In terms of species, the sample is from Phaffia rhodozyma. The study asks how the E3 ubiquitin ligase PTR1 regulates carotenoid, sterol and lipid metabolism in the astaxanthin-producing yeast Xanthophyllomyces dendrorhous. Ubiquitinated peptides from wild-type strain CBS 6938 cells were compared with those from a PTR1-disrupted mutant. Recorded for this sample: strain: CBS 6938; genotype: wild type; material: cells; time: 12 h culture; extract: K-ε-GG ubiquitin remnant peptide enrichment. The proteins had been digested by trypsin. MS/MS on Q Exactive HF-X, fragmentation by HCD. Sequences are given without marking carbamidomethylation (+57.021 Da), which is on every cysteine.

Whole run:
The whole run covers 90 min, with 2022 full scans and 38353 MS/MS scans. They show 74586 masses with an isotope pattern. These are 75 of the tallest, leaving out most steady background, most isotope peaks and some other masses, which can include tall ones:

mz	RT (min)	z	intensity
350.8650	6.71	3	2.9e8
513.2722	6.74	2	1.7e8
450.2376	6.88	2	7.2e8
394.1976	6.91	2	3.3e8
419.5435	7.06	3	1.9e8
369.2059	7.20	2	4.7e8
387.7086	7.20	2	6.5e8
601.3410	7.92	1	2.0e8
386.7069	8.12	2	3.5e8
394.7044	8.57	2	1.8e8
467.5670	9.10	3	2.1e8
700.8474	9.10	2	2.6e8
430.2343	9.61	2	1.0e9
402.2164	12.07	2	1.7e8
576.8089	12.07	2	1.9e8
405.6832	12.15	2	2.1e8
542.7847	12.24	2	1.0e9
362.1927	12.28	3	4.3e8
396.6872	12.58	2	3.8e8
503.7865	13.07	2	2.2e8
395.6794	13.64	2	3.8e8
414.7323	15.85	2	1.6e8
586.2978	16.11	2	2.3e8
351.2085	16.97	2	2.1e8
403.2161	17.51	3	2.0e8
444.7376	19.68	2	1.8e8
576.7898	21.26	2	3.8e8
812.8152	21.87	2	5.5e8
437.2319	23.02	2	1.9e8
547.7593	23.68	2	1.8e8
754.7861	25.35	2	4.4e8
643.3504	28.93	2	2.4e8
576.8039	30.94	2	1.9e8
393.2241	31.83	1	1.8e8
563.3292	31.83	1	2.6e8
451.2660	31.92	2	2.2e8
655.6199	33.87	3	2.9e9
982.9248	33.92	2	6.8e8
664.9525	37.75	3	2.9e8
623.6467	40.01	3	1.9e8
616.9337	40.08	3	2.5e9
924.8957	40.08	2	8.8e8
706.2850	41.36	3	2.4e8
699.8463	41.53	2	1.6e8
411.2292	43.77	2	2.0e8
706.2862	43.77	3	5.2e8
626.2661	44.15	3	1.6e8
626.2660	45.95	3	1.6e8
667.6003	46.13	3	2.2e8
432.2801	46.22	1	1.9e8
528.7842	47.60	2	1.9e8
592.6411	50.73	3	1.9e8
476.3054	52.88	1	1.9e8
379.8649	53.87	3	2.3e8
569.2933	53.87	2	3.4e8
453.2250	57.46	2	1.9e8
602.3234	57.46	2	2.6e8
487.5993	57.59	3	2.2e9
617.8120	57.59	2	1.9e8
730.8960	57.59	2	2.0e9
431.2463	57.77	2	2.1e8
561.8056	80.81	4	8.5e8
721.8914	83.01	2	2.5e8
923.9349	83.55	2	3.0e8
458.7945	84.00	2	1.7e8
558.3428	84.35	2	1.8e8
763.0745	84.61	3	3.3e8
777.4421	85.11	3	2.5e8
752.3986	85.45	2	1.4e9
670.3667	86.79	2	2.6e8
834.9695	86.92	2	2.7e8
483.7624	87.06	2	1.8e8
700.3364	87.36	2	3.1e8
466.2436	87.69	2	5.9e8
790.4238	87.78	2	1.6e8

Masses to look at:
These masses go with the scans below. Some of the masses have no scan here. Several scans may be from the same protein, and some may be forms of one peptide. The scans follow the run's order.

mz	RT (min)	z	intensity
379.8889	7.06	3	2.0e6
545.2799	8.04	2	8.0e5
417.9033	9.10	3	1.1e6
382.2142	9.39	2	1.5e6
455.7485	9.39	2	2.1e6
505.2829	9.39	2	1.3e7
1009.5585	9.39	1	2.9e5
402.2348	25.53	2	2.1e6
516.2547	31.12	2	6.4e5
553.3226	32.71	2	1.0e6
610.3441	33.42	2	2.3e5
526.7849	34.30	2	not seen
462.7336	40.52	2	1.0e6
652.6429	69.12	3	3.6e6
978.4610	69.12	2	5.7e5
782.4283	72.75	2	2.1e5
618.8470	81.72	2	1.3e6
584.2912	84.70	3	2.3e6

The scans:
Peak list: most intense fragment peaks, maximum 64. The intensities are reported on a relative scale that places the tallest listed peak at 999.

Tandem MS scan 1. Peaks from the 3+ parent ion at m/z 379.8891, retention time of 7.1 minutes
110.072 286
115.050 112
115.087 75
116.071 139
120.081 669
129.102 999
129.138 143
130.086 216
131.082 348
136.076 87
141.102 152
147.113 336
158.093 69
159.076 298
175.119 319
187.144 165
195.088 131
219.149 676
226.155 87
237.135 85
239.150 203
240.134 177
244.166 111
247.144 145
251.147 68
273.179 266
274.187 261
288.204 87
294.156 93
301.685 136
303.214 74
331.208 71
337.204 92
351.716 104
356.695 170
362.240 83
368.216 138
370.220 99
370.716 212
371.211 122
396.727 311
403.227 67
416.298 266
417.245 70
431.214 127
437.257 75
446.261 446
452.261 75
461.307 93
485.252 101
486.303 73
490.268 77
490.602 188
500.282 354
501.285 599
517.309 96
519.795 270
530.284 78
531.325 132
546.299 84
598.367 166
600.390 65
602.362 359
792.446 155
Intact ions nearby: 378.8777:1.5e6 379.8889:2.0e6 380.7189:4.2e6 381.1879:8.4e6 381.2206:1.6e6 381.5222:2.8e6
Fragment matches: y(1) 147.113, y(3) 362.240, y(4) 461.307, y(5) 598.367, y(6)^2+ 368.216, y(7) 792.446, y(7)^2+ 396.727, y(8)^2+ 446.261, y(9)^2+ 519.795, b(2) 247.144, y(1)-H2O 129.102, y(1)-NH3 130.086, y(8)-H2O^2+ 437.257, a(2) 219.149, internal VGH 294.156, internal VGHH 431.214, internal HVSK 452.261, immonium H 110.072, immonium F 120.081
Top candidate: VFVGHHVSKK
Match confidence: very high

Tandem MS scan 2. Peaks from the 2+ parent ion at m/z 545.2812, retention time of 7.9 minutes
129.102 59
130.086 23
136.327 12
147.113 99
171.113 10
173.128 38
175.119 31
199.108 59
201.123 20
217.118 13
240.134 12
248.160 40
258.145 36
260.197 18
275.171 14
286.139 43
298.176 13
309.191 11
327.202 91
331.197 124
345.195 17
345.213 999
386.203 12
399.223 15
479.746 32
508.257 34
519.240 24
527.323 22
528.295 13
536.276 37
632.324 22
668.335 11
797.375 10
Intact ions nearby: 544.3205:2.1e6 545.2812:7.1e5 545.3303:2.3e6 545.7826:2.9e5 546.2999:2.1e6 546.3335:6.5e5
Fragment matches: y(1) 147.113, y(2) 275.171, y(4) 519.240, y(5) 632.324, y(1)-H2O 129.102, y(1)-NH3 130.086, y(2)-NH3 258.145, y(3)-H2O 386.203, b(5)-H2O 668.335, b(6)-H2O 797.375, parent-H2O^2+ 536.276
Top candidate: QSK(+114.04)LDEQK
Match confidence: high

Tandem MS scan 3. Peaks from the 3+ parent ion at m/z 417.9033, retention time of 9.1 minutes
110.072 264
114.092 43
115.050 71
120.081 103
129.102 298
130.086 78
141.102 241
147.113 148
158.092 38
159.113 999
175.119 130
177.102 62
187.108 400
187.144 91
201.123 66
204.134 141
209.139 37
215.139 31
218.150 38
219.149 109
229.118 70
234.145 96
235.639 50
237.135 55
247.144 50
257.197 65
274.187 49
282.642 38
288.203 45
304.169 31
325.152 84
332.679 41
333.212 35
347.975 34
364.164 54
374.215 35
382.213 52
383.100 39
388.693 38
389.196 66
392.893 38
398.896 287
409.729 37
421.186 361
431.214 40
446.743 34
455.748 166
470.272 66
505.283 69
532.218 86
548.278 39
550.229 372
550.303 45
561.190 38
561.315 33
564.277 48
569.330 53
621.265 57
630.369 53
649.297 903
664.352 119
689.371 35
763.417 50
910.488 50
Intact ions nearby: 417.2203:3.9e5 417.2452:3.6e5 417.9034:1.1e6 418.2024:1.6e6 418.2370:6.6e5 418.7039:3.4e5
Fragment matches: y(1) 147.113, y(2) 234.145, y(3) 333.212, y(4) 470.272, y(4)^2+ 235.639, y(5)^2+ 304.169, y(6) 664.352, y(6)^2+ 332.679, y(7) 763.417, y(7)^2+ 382.213, y(8) 910.488, y(8)^2+ 455.748, y(9)^2+ 505.283, y(1)-H2O 129.102, y(1)-NH3 130.086, y(8)-H2O^2+ 446.743, immonium H 110.072, immonium F 120.081
Top candidate: K(+114.04)VFVGHHVSK
Match confidence: very high
Likely interfering peptide: SVVEGCGK (2+), giving b(2) 187.108, y(2) 204.134, y(3) 364.164, y(4) 421.186, y(5) 550.229, y(6) 649.297

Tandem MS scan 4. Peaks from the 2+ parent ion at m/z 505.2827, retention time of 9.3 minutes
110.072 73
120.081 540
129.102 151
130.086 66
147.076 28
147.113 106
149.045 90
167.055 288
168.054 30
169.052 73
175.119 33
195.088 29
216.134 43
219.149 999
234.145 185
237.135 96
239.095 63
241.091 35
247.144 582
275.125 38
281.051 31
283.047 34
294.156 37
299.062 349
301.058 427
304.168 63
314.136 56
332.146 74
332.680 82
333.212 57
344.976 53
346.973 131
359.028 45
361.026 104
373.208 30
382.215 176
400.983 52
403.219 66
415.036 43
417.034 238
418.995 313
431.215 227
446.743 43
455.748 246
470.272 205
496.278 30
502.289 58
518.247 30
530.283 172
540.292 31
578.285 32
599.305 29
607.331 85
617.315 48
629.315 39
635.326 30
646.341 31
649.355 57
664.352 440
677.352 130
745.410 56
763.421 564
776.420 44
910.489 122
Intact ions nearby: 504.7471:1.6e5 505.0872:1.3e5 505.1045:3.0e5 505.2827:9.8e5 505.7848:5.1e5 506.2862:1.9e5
Against scan 1, the neutral mass is about 128.09 Da lighter. The peaks in common include that scan's b(2) and y(1). Shifted by that mass, divided by the ion's charge: that scan's y(3) to 234.145 (y(2) here), y(4) to 333.212 (y(3) here), y(5) to 470.272 (y(4) here), y(6)^2+ to 304.168 (y(5)^2+ here), y(7) to 664.352 (y(6) here).
Fragment matches: y(1) 147.113, y(2) 234.145, y(3) 333.212, y(4) 470.272, y(5) 607.331, y(5)^2+ 304.168, y(6) 664.352, y(6)^2+ 332.680, y(7) 763.421, y(7)^2+ 382.215, y(8) 910.489, y(8)^2+ 455.748, b(2) 247.144, b(5) 540.292, b(6) 677.352, b(7) 776.420, y(1)-H2O 129.102, y(1)-NH3 130.086, y(2)-H2O 216.134, y(6)-H2O 646.341, y(7)-H2O 745.410, y(7)-H2O^2+ 373.208, y(8)-H2O^2+ 446.743, a(2) 219.149, a(6) 649.355, parent-H2O^2+ 496.278, internal GH 195.088, internal HV 237.135, internal HH 275.125, internal VGH 294.156, internal GHH 332.146, internal VGHH 431.215, immonium H 110.072, immonium F 120.081
Top candidate: VFVGHHVSK
Match confidence: very high

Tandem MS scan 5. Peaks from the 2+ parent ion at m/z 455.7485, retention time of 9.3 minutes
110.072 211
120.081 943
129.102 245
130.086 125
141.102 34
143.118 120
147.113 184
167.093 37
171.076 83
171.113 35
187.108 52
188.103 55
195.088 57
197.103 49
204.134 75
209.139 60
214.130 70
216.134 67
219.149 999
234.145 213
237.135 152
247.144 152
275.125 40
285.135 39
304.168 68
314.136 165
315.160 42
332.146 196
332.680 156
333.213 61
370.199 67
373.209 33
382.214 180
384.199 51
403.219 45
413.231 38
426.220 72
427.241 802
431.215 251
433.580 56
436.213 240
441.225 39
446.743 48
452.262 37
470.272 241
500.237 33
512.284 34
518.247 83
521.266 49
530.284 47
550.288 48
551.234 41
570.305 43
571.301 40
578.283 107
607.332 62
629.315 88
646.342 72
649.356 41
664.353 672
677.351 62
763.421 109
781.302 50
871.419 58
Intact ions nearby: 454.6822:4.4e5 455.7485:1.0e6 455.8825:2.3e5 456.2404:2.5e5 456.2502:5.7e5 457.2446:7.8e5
Against scan 4, the neutral mass is about 99.07 Da lighter. The two peak together, so the shorter may have broken off the longer in the ion source. The peaks in common include scan 4's y(2), y(3), y(4), y(5), y(6), y(6)^2+, y(7) and y(7)^2+. Shifted by that mass: that scan's b(5) to 441.225 (b(4) here), b(6) to 578.283 (b(5) here), b(7) to 677.351 (b(6) here).
Fragment matches: y(1) 147.113, y(2) 234.145, y(3) 333.213, y(4) 470.272, y(5) 607.332, y(6) 664.353, y(6)^2+ 332.680, y(7) 763.421, y(7)^2+ 382.214, b(2) 247.144, b(3) 304.168, b(4) 441.225, b(5) 578.283, b(6) 677.351, y(1)-H2O 129.102, y(1)-NH3 130.086, y(2)-H2O 216.134, y(4)-H2O 452.262, y(6)-H2O 646.342, y(7)-H2O^2+ 373.209, a(2) 219.149, a(4) 413.231, a(5) 550.288, a(6) 649.356, parent-H2O^2+ 446.743, internal GH-CO 167.093, internal VS 187.108, internal GH 195.088, internal HV-CO 209.139, internal HV 237.135, internal HH 275.125, internal GHH 332.146, internal VGHH 431.215, immonium H 110.072, immonium F 120.081
Top candidate: FVGHHVSK
Match confidence: very high

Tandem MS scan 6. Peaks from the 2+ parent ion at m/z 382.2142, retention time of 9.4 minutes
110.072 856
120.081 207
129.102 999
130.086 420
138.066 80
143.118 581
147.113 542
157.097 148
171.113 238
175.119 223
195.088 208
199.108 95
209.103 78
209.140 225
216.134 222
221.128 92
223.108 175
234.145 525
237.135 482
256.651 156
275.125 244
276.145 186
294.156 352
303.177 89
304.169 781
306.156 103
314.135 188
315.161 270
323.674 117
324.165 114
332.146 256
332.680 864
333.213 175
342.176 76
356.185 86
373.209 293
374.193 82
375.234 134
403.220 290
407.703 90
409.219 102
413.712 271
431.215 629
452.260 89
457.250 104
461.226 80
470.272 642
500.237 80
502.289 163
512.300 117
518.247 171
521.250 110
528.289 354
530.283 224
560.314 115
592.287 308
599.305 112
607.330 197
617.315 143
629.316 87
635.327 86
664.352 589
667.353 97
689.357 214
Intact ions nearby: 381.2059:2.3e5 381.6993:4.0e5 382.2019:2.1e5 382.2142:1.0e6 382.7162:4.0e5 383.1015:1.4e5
Against scan 5, this peptide measures about 147.07 Da lighter. The two peak together, so the shorter may have broken off the longer in the ion source. The peaks in common include that scan's y(1), y(2), y(3), y(4), y(5), y(6) and y(6)^2+. Shifted by that mass: scan 5's b(3) to 157.097 (b(2) here), b(4) to 294.156 (b(3) here), b(5) to 431.215 (b(4) here), b(6) to 530.283 (b(5) here).
Fragment matches: y(1) 147.113, y(2) 234.145, y(3) 333.213, y(4) 470.272, y(5) 607.330, y(5)^2+ 304.169, y(6) 664.352, y(6)^2+ 332.680, b(2) 157.097, b(3) 294.156, b(4) 431.215, b(5) 530.283, b(6) 617.315, y(1)-NH3 130.086, y(2)-H2O 216.134, y(4)-H2O 452.260, y(6)-H2O^2+ 323.674, y(6)-NH3^2+ 324.165, b(3)-H2O 276.145, b(6)-H2O 599.305, a(2) 129.102, a(4) 403.220, a(5) 502.289, parent-H2O^2+ 373.209, internal GH 195.088, internal HV-CO 209.140, internal HV 237.135, internal HH 275.125, internal GHH 332.146, internal HHV 374.193, internal HHVS 461.226, immonium H 110.072
Top candidate: VGHHVSK
Match confidence: very high

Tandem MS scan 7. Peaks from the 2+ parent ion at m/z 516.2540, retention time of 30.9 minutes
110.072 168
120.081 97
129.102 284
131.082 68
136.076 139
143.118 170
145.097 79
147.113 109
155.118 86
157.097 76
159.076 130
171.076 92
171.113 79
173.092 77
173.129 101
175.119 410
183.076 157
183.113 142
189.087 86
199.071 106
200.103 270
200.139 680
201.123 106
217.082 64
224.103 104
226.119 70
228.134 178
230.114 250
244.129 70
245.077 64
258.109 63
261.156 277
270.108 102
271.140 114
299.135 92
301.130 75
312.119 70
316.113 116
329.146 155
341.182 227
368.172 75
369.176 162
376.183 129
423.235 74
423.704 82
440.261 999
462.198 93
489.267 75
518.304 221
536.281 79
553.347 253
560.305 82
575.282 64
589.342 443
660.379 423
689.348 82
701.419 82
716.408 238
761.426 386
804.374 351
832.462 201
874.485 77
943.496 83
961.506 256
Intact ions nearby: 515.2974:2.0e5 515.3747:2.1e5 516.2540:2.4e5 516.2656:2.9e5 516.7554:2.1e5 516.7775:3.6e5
Fragment matches: y(1) 147.113, y(2) 261.156, y(3) 376.183, y(4) 489.267, y(5) 560.305, y(6) 689.348, y(7) 804.374, b(2) 228.134, y(1)-H2O 129.102, y(2)-NH3 244.129, a(2) 200.139
Top candidate: NLDEAIDNK
Match confidence: very high

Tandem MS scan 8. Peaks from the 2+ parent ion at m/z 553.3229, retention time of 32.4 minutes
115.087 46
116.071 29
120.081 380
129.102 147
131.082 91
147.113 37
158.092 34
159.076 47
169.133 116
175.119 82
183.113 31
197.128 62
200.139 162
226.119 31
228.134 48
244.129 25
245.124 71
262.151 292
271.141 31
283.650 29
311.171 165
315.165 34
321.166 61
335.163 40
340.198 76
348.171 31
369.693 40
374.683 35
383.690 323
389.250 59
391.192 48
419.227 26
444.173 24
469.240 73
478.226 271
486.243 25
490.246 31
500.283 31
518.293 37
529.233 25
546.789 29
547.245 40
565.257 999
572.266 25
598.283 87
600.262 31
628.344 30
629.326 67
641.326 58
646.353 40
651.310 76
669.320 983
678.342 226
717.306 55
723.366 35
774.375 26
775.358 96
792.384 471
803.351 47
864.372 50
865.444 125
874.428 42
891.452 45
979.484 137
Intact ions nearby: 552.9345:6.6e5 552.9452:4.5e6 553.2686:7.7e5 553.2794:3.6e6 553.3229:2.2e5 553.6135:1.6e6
Fragment matches: nothing assigned
Top candidate: unassigned

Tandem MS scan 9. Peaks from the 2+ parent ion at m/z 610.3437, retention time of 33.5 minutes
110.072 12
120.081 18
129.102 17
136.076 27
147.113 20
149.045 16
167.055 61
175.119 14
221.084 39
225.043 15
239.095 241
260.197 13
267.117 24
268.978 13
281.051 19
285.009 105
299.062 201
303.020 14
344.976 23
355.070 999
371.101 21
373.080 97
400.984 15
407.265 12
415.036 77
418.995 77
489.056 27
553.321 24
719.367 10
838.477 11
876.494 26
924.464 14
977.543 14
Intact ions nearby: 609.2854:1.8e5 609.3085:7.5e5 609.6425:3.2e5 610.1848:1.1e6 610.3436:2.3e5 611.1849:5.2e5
Fragment matches: y(1) 147.113, y(2) 260.197, y(3) 407.265, y(8) 876.494, y(9) 977.543, y(1)-H2O 129.102, immonium F 120.081
Top candidate: K(+114.04)TGQGNIFIK
Match confidence: high

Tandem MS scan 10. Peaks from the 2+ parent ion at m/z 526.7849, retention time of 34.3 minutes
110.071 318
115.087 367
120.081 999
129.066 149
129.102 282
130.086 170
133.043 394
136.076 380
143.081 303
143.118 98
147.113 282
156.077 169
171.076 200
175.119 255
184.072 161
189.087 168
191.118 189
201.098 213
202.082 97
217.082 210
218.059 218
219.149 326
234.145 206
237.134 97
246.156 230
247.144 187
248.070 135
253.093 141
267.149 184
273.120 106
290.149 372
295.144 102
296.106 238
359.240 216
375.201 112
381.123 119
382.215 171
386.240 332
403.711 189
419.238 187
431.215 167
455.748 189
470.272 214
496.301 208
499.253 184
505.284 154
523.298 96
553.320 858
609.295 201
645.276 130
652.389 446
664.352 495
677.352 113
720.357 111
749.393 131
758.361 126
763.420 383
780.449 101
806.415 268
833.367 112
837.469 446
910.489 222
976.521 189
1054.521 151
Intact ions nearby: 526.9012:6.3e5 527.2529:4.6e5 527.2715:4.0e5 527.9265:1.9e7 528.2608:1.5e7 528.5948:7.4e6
Relative to scan 4, the neutral mass is about 43.00 Da heavier. Recurring here: that scan's y(1), y(2), y(4), y(6), y(7), y(7)^2+, y(8) and y(8)^2+. Moved by the same mass: scan 4's b(2) to 290.149, b(6) to 720.357.
Fragment matches: y(1) 147.113, y(2) 234.145, y(4) 470.272, y(6) 664.352, y(7) 763.420, y(7)^2+ 382.215, y(8) 910.489, y(8)^2+ 455.748, b(1) 143.081, b(2) 290.149, b(6) 720.357, y(1)-H2O 129.102, y(1)-NH3 130.086, a(1) 115.087, internal VGHH 431.215, immonium H 110.071, immonium F 120.081
Top candidate: (+43.01)-VFVGHHVSK
Match confidence: moderate

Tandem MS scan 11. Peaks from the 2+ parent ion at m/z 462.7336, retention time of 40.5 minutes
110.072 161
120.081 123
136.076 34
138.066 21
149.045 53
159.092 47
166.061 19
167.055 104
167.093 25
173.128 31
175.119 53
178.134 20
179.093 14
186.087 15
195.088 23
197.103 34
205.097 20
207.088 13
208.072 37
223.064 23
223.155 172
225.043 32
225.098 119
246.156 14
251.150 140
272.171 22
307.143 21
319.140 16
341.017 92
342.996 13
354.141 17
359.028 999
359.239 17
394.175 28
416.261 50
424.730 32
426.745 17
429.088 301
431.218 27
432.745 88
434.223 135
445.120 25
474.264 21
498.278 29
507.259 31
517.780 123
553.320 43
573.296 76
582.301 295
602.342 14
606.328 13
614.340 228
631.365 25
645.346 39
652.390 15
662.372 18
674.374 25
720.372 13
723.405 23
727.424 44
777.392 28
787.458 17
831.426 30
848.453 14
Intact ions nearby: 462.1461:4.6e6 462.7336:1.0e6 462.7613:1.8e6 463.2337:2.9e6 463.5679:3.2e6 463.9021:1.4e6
Fragment matches: y(2) 307.143, y(3) 394.175, y(4) 507.259, y(5) 606.328, y(6) 720.372, y(7) 777.392, b(2) 205.097, b(3) 319.140, immonium F 120.081
Top candidate: FGNVLSCK
Match confidence: high

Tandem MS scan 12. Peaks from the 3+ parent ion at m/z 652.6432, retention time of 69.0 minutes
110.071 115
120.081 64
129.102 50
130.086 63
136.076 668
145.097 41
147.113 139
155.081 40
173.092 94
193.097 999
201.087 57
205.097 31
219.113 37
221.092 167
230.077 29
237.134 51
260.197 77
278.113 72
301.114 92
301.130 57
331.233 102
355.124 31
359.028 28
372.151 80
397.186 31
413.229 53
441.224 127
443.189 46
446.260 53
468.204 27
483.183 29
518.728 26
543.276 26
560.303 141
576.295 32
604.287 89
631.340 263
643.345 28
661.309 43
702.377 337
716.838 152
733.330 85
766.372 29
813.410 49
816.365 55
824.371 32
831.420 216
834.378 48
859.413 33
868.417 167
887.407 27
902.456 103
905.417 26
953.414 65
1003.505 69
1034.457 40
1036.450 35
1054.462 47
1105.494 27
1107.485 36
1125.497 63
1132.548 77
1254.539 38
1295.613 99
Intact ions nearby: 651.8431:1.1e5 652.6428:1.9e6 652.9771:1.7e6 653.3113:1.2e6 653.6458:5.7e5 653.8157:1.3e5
Fragment matches: y(1) 147.113, y(2) 260.197, y(3) 331.233, y(4) 446.260, y(5) 560.303, y(6) 631.340, y(7) 702.377, y(8) 831.420, y(9) 902.456, y(10) 1003.505, y(11) 1132.548, y(12) 1295.613, y(13)^2+ 716.838, y(14)^2+ 766.372, y(16)^2+ 868.417, b(2) 221.092, b(3) 278.113, b(6) 661.309, b(7) 824.371, b(8) 953.414, b(9) 1054.462, b(10) 1125.497, b(11) 1254.539, y(1)-H2O 129.102, y(1)-NH3 130.086, y(5)-NH3 543.276, y(8)-H2O 813.410, y(16)-H2O^2+ 859.413, b(8)-H2O^2+ 468.204, b(9)-H2O 1036.450, b(9)-H2O^2+ 518.728, b(10)-H2O 1107.485, a(2) 193.097, internal TA-CO 145.097, internal TA-H2O 155.081, internal TA 173.092, internal AE 201.087, internal GF 205.097, internal ND 230.077, internal VH 237.134, internal AND 301.114, internal HY 301.130, internal AAND 372.151, internal GFVH 441.224, immonium H 110.071, immonium F 120.081, immonium Y 136.076
Top candidate: GYGFVHYETAEAANDAIK
Match confidence: very high

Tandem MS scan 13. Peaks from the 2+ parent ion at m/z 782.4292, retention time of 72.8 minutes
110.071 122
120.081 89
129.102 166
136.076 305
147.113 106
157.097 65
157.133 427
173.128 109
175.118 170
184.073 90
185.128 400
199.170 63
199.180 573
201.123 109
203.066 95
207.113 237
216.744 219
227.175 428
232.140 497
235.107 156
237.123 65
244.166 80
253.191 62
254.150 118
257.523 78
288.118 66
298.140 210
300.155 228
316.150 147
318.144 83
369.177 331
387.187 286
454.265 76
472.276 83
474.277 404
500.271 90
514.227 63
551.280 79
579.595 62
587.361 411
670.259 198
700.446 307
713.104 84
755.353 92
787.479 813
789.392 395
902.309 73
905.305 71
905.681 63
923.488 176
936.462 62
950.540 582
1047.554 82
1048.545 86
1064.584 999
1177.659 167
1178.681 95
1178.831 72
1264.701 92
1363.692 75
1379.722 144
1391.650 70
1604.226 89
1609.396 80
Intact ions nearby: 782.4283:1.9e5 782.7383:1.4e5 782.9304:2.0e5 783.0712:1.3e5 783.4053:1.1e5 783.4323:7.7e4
Fragment matches: y(1) 175.118, y(2) 232.140, y(3) 474.277, y(4) 587.361, y(5) 700.446, y(6) 787.479, y(7) 950.540, y(8) 1064.584, y(9) 1177.659, y(10) 1264.701, y(11) 1379.722, b(2) 185.128, b(3) 300.155, b(4) 387.187, b(5) 500.271, y(8)-NH3 1047.554, b(4)-H2O 369.177, a(2) 157.133, a(5) 472.276, internal SL-CO 173.128, internal LI-CO 199.180, internal SL 201.123, internal DS 203.066, internal LI 227.175, internal LDS-H2O 298.140, internal LDS 316.150, immonium Y 136.076
Top candidate: ALDSLNYSLIK(+114.04)GR
Match confidence: very high

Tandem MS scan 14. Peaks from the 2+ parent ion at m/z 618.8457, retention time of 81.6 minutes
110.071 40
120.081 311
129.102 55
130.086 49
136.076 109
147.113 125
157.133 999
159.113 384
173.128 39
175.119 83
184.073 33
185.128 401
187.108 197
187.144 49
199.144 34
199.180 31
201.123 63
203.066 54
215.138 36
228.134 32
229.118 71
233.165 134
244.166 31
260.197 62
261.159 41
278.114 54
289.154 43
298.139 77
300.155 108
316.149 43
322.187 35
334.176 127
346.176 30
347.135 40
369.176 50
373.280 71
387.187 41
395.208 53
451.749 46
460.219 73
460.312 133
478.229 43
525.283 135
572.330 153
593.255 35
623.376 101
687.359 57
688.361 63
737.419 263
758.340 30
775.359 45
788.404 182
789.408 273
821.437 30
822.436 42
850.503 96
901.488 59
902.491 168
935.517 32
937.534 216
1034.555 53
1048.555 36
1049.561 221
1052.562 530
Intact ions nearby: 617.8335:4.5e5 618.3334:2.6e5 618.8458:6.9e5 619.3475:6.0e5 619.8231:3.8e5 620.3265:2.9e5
Against scan 13, this peptide measures about 327.17 Da lighter. The peaks in common include that scan's b(2), b(3) and b(4). Shifted by that mass: that scan's y(3) to 147.113 (y(1) here), y(4) to 260.197 (y(2) here), y(5) to 373.280 (y(3) here), y(6) to 460.312 (y(4) here), y(7) to 623.376 (y(5) here).
Fragment matches: y(1) 147.113, y(2) 260.197, y(3) 373.280, y(4) 460.312, y(5) 623.376, y(6) 737.419, y(7) 850.503, y(8) 937.534, y(9) 1052.562, b(2) 185.128, b(3) 300.155, b(4) 387.187, y(1)-H2O 129.102, y(1)-NH3 130.086, y(9)-H2O 1034.555, b(4)-H2O 369.176, a(2) 157.133, internal SL-CO 173.128, internal SL 201.123, internal DS 203.066, internal LN 228.134, internal LD 229.118, internal NY 278.114, internal LDS-H2O 298.139, internal LDS 316.149, internal SLNY 478.229, immonium Y 136.076
Top candidate: ALDSLNYSLIK
Match confidence: very high

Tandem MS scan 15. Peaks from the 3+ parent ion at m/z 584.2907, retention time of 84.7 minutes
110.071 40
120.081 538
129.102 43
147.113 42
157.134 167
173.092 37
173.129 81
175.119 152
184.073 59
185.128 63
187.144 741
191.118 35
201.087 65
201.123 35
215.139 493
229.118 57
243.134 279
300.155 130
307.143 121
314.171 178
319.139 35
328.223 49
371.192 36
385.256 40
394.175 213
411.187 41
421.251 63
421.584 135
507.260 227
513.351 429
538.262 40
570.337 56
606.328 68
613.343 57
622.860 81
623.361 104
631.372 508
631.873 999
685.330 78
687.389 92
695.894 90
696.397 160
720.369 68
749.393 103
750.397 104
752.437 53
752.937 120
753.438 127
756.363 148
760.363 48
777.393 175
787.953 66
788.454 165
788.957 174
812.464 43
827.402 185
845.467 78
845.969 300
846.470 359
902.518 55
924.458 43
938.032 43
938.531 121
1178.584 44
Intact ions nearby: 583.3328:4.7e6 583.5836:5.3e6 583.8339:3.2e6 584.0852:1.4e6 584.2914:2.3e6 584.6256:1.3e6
Compared with scan 11, the neutral mass is about 826.40 Da heavier. Shared peaks include that scan's y(2), y(3), y(4), y(5), y(6) and y(7).
Fragment matches: y(1) 147.113, y(2) 307.143, y(3) 394.175, y(4) 507.260, y(5) 606.328, y(6) 720.369, y(7) 777.393, y(8) 924.458, b(2) 185.128, b(5) 538.262, b(6) 685.330, b(7) 756.363, b(8) 827.402, y(1)-H2O 129.102, y(7)-NH3 760.363, a(2) 157.134, internal FGN 319.139, immonium H 110.071, immonium F 120.081
Top candidate: ALHDTFAAFGNVLSCK
Match confidence: very high

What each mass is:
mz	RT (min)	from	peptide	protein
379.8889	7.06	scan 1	VFVGHHVSKK	Polyadenylate-binding protein (A0A0F7SJR2)
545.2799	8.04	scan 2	QSK(+114.04)LDEQK	Polyadenylate-binding protein (A0A0F7SJR2)
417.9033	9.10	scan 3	K(+114.04)VFVGHHVSK	Polyadenylate-binding protein (A0A0F7SJR2)
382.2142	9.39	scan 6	VGHHVSK	Polyadenylate-binding protein (A0A0F7SJR2)
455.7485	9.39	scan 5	FVGHHVSK	Polyadenylate-binding protein (A0A0F7SJR2)
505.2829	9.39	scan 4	VFVGHHVSK	Polyadenylate-binding protein (A0A0F7SJR2)
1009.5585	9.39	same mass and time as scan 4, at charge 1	VFVGHHVSK	Polyadenylate-binding protein (A0A0F7SJR2)
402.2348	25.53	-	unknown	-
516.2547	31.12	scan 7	NLDEAIDNK	Polyadenylate-binding protein (A0A0F7SJR2)
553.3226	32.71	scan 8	unknown	-
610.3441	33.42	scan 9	K(+114.04)TGQGNIFIK	Polyadenylate-binding protein (A0A0F7SJR2)
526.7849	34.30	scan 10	(+43.01)-VFVGHHVSK (uncertain)	Polyadenylate-binding protein (A0A0F7SJR2), if the peptide is right
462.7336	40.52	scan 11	FGNVLSCK	Polyadenylate-binding protein (A0A0F7SJR2)
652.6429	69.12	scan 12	GYGFVHYETAEAANDAIK	Polyadenylate-binding protein (A0A0F7SJR2)
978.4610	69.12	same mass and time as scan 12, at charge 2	GYGFVHYETAEAANDAIK	Polyadenylate-binding protein (A0A0F7SJR2)
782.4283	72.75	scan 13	ALDSLNYSLIK(+114.04)GR	Polyadenylate-binding protein (A0A0F7SJR2)
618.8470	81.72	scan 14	ALDSLNYSLIK	Polyadenylate-binding protein (A0A0F7SJR2)
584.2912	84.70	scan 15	ALHDTFAAFGNVLSCK	Polyadenylate-binding protein (A0A0F7SJR2)

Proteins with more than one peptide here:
- Scans 1, 2, 3, 4, 5, 6, 7, 9, 11, 12, 13, 14 and 15: 13 peptides of Polyadenylate-binding protein (A0A0F7SJR2, Phaffia rhodozyma). These scans cover residues 109-121, 136-170, 181-198, 209-219 and 222-229 of its 627 residues. Scan 10 may belong here too.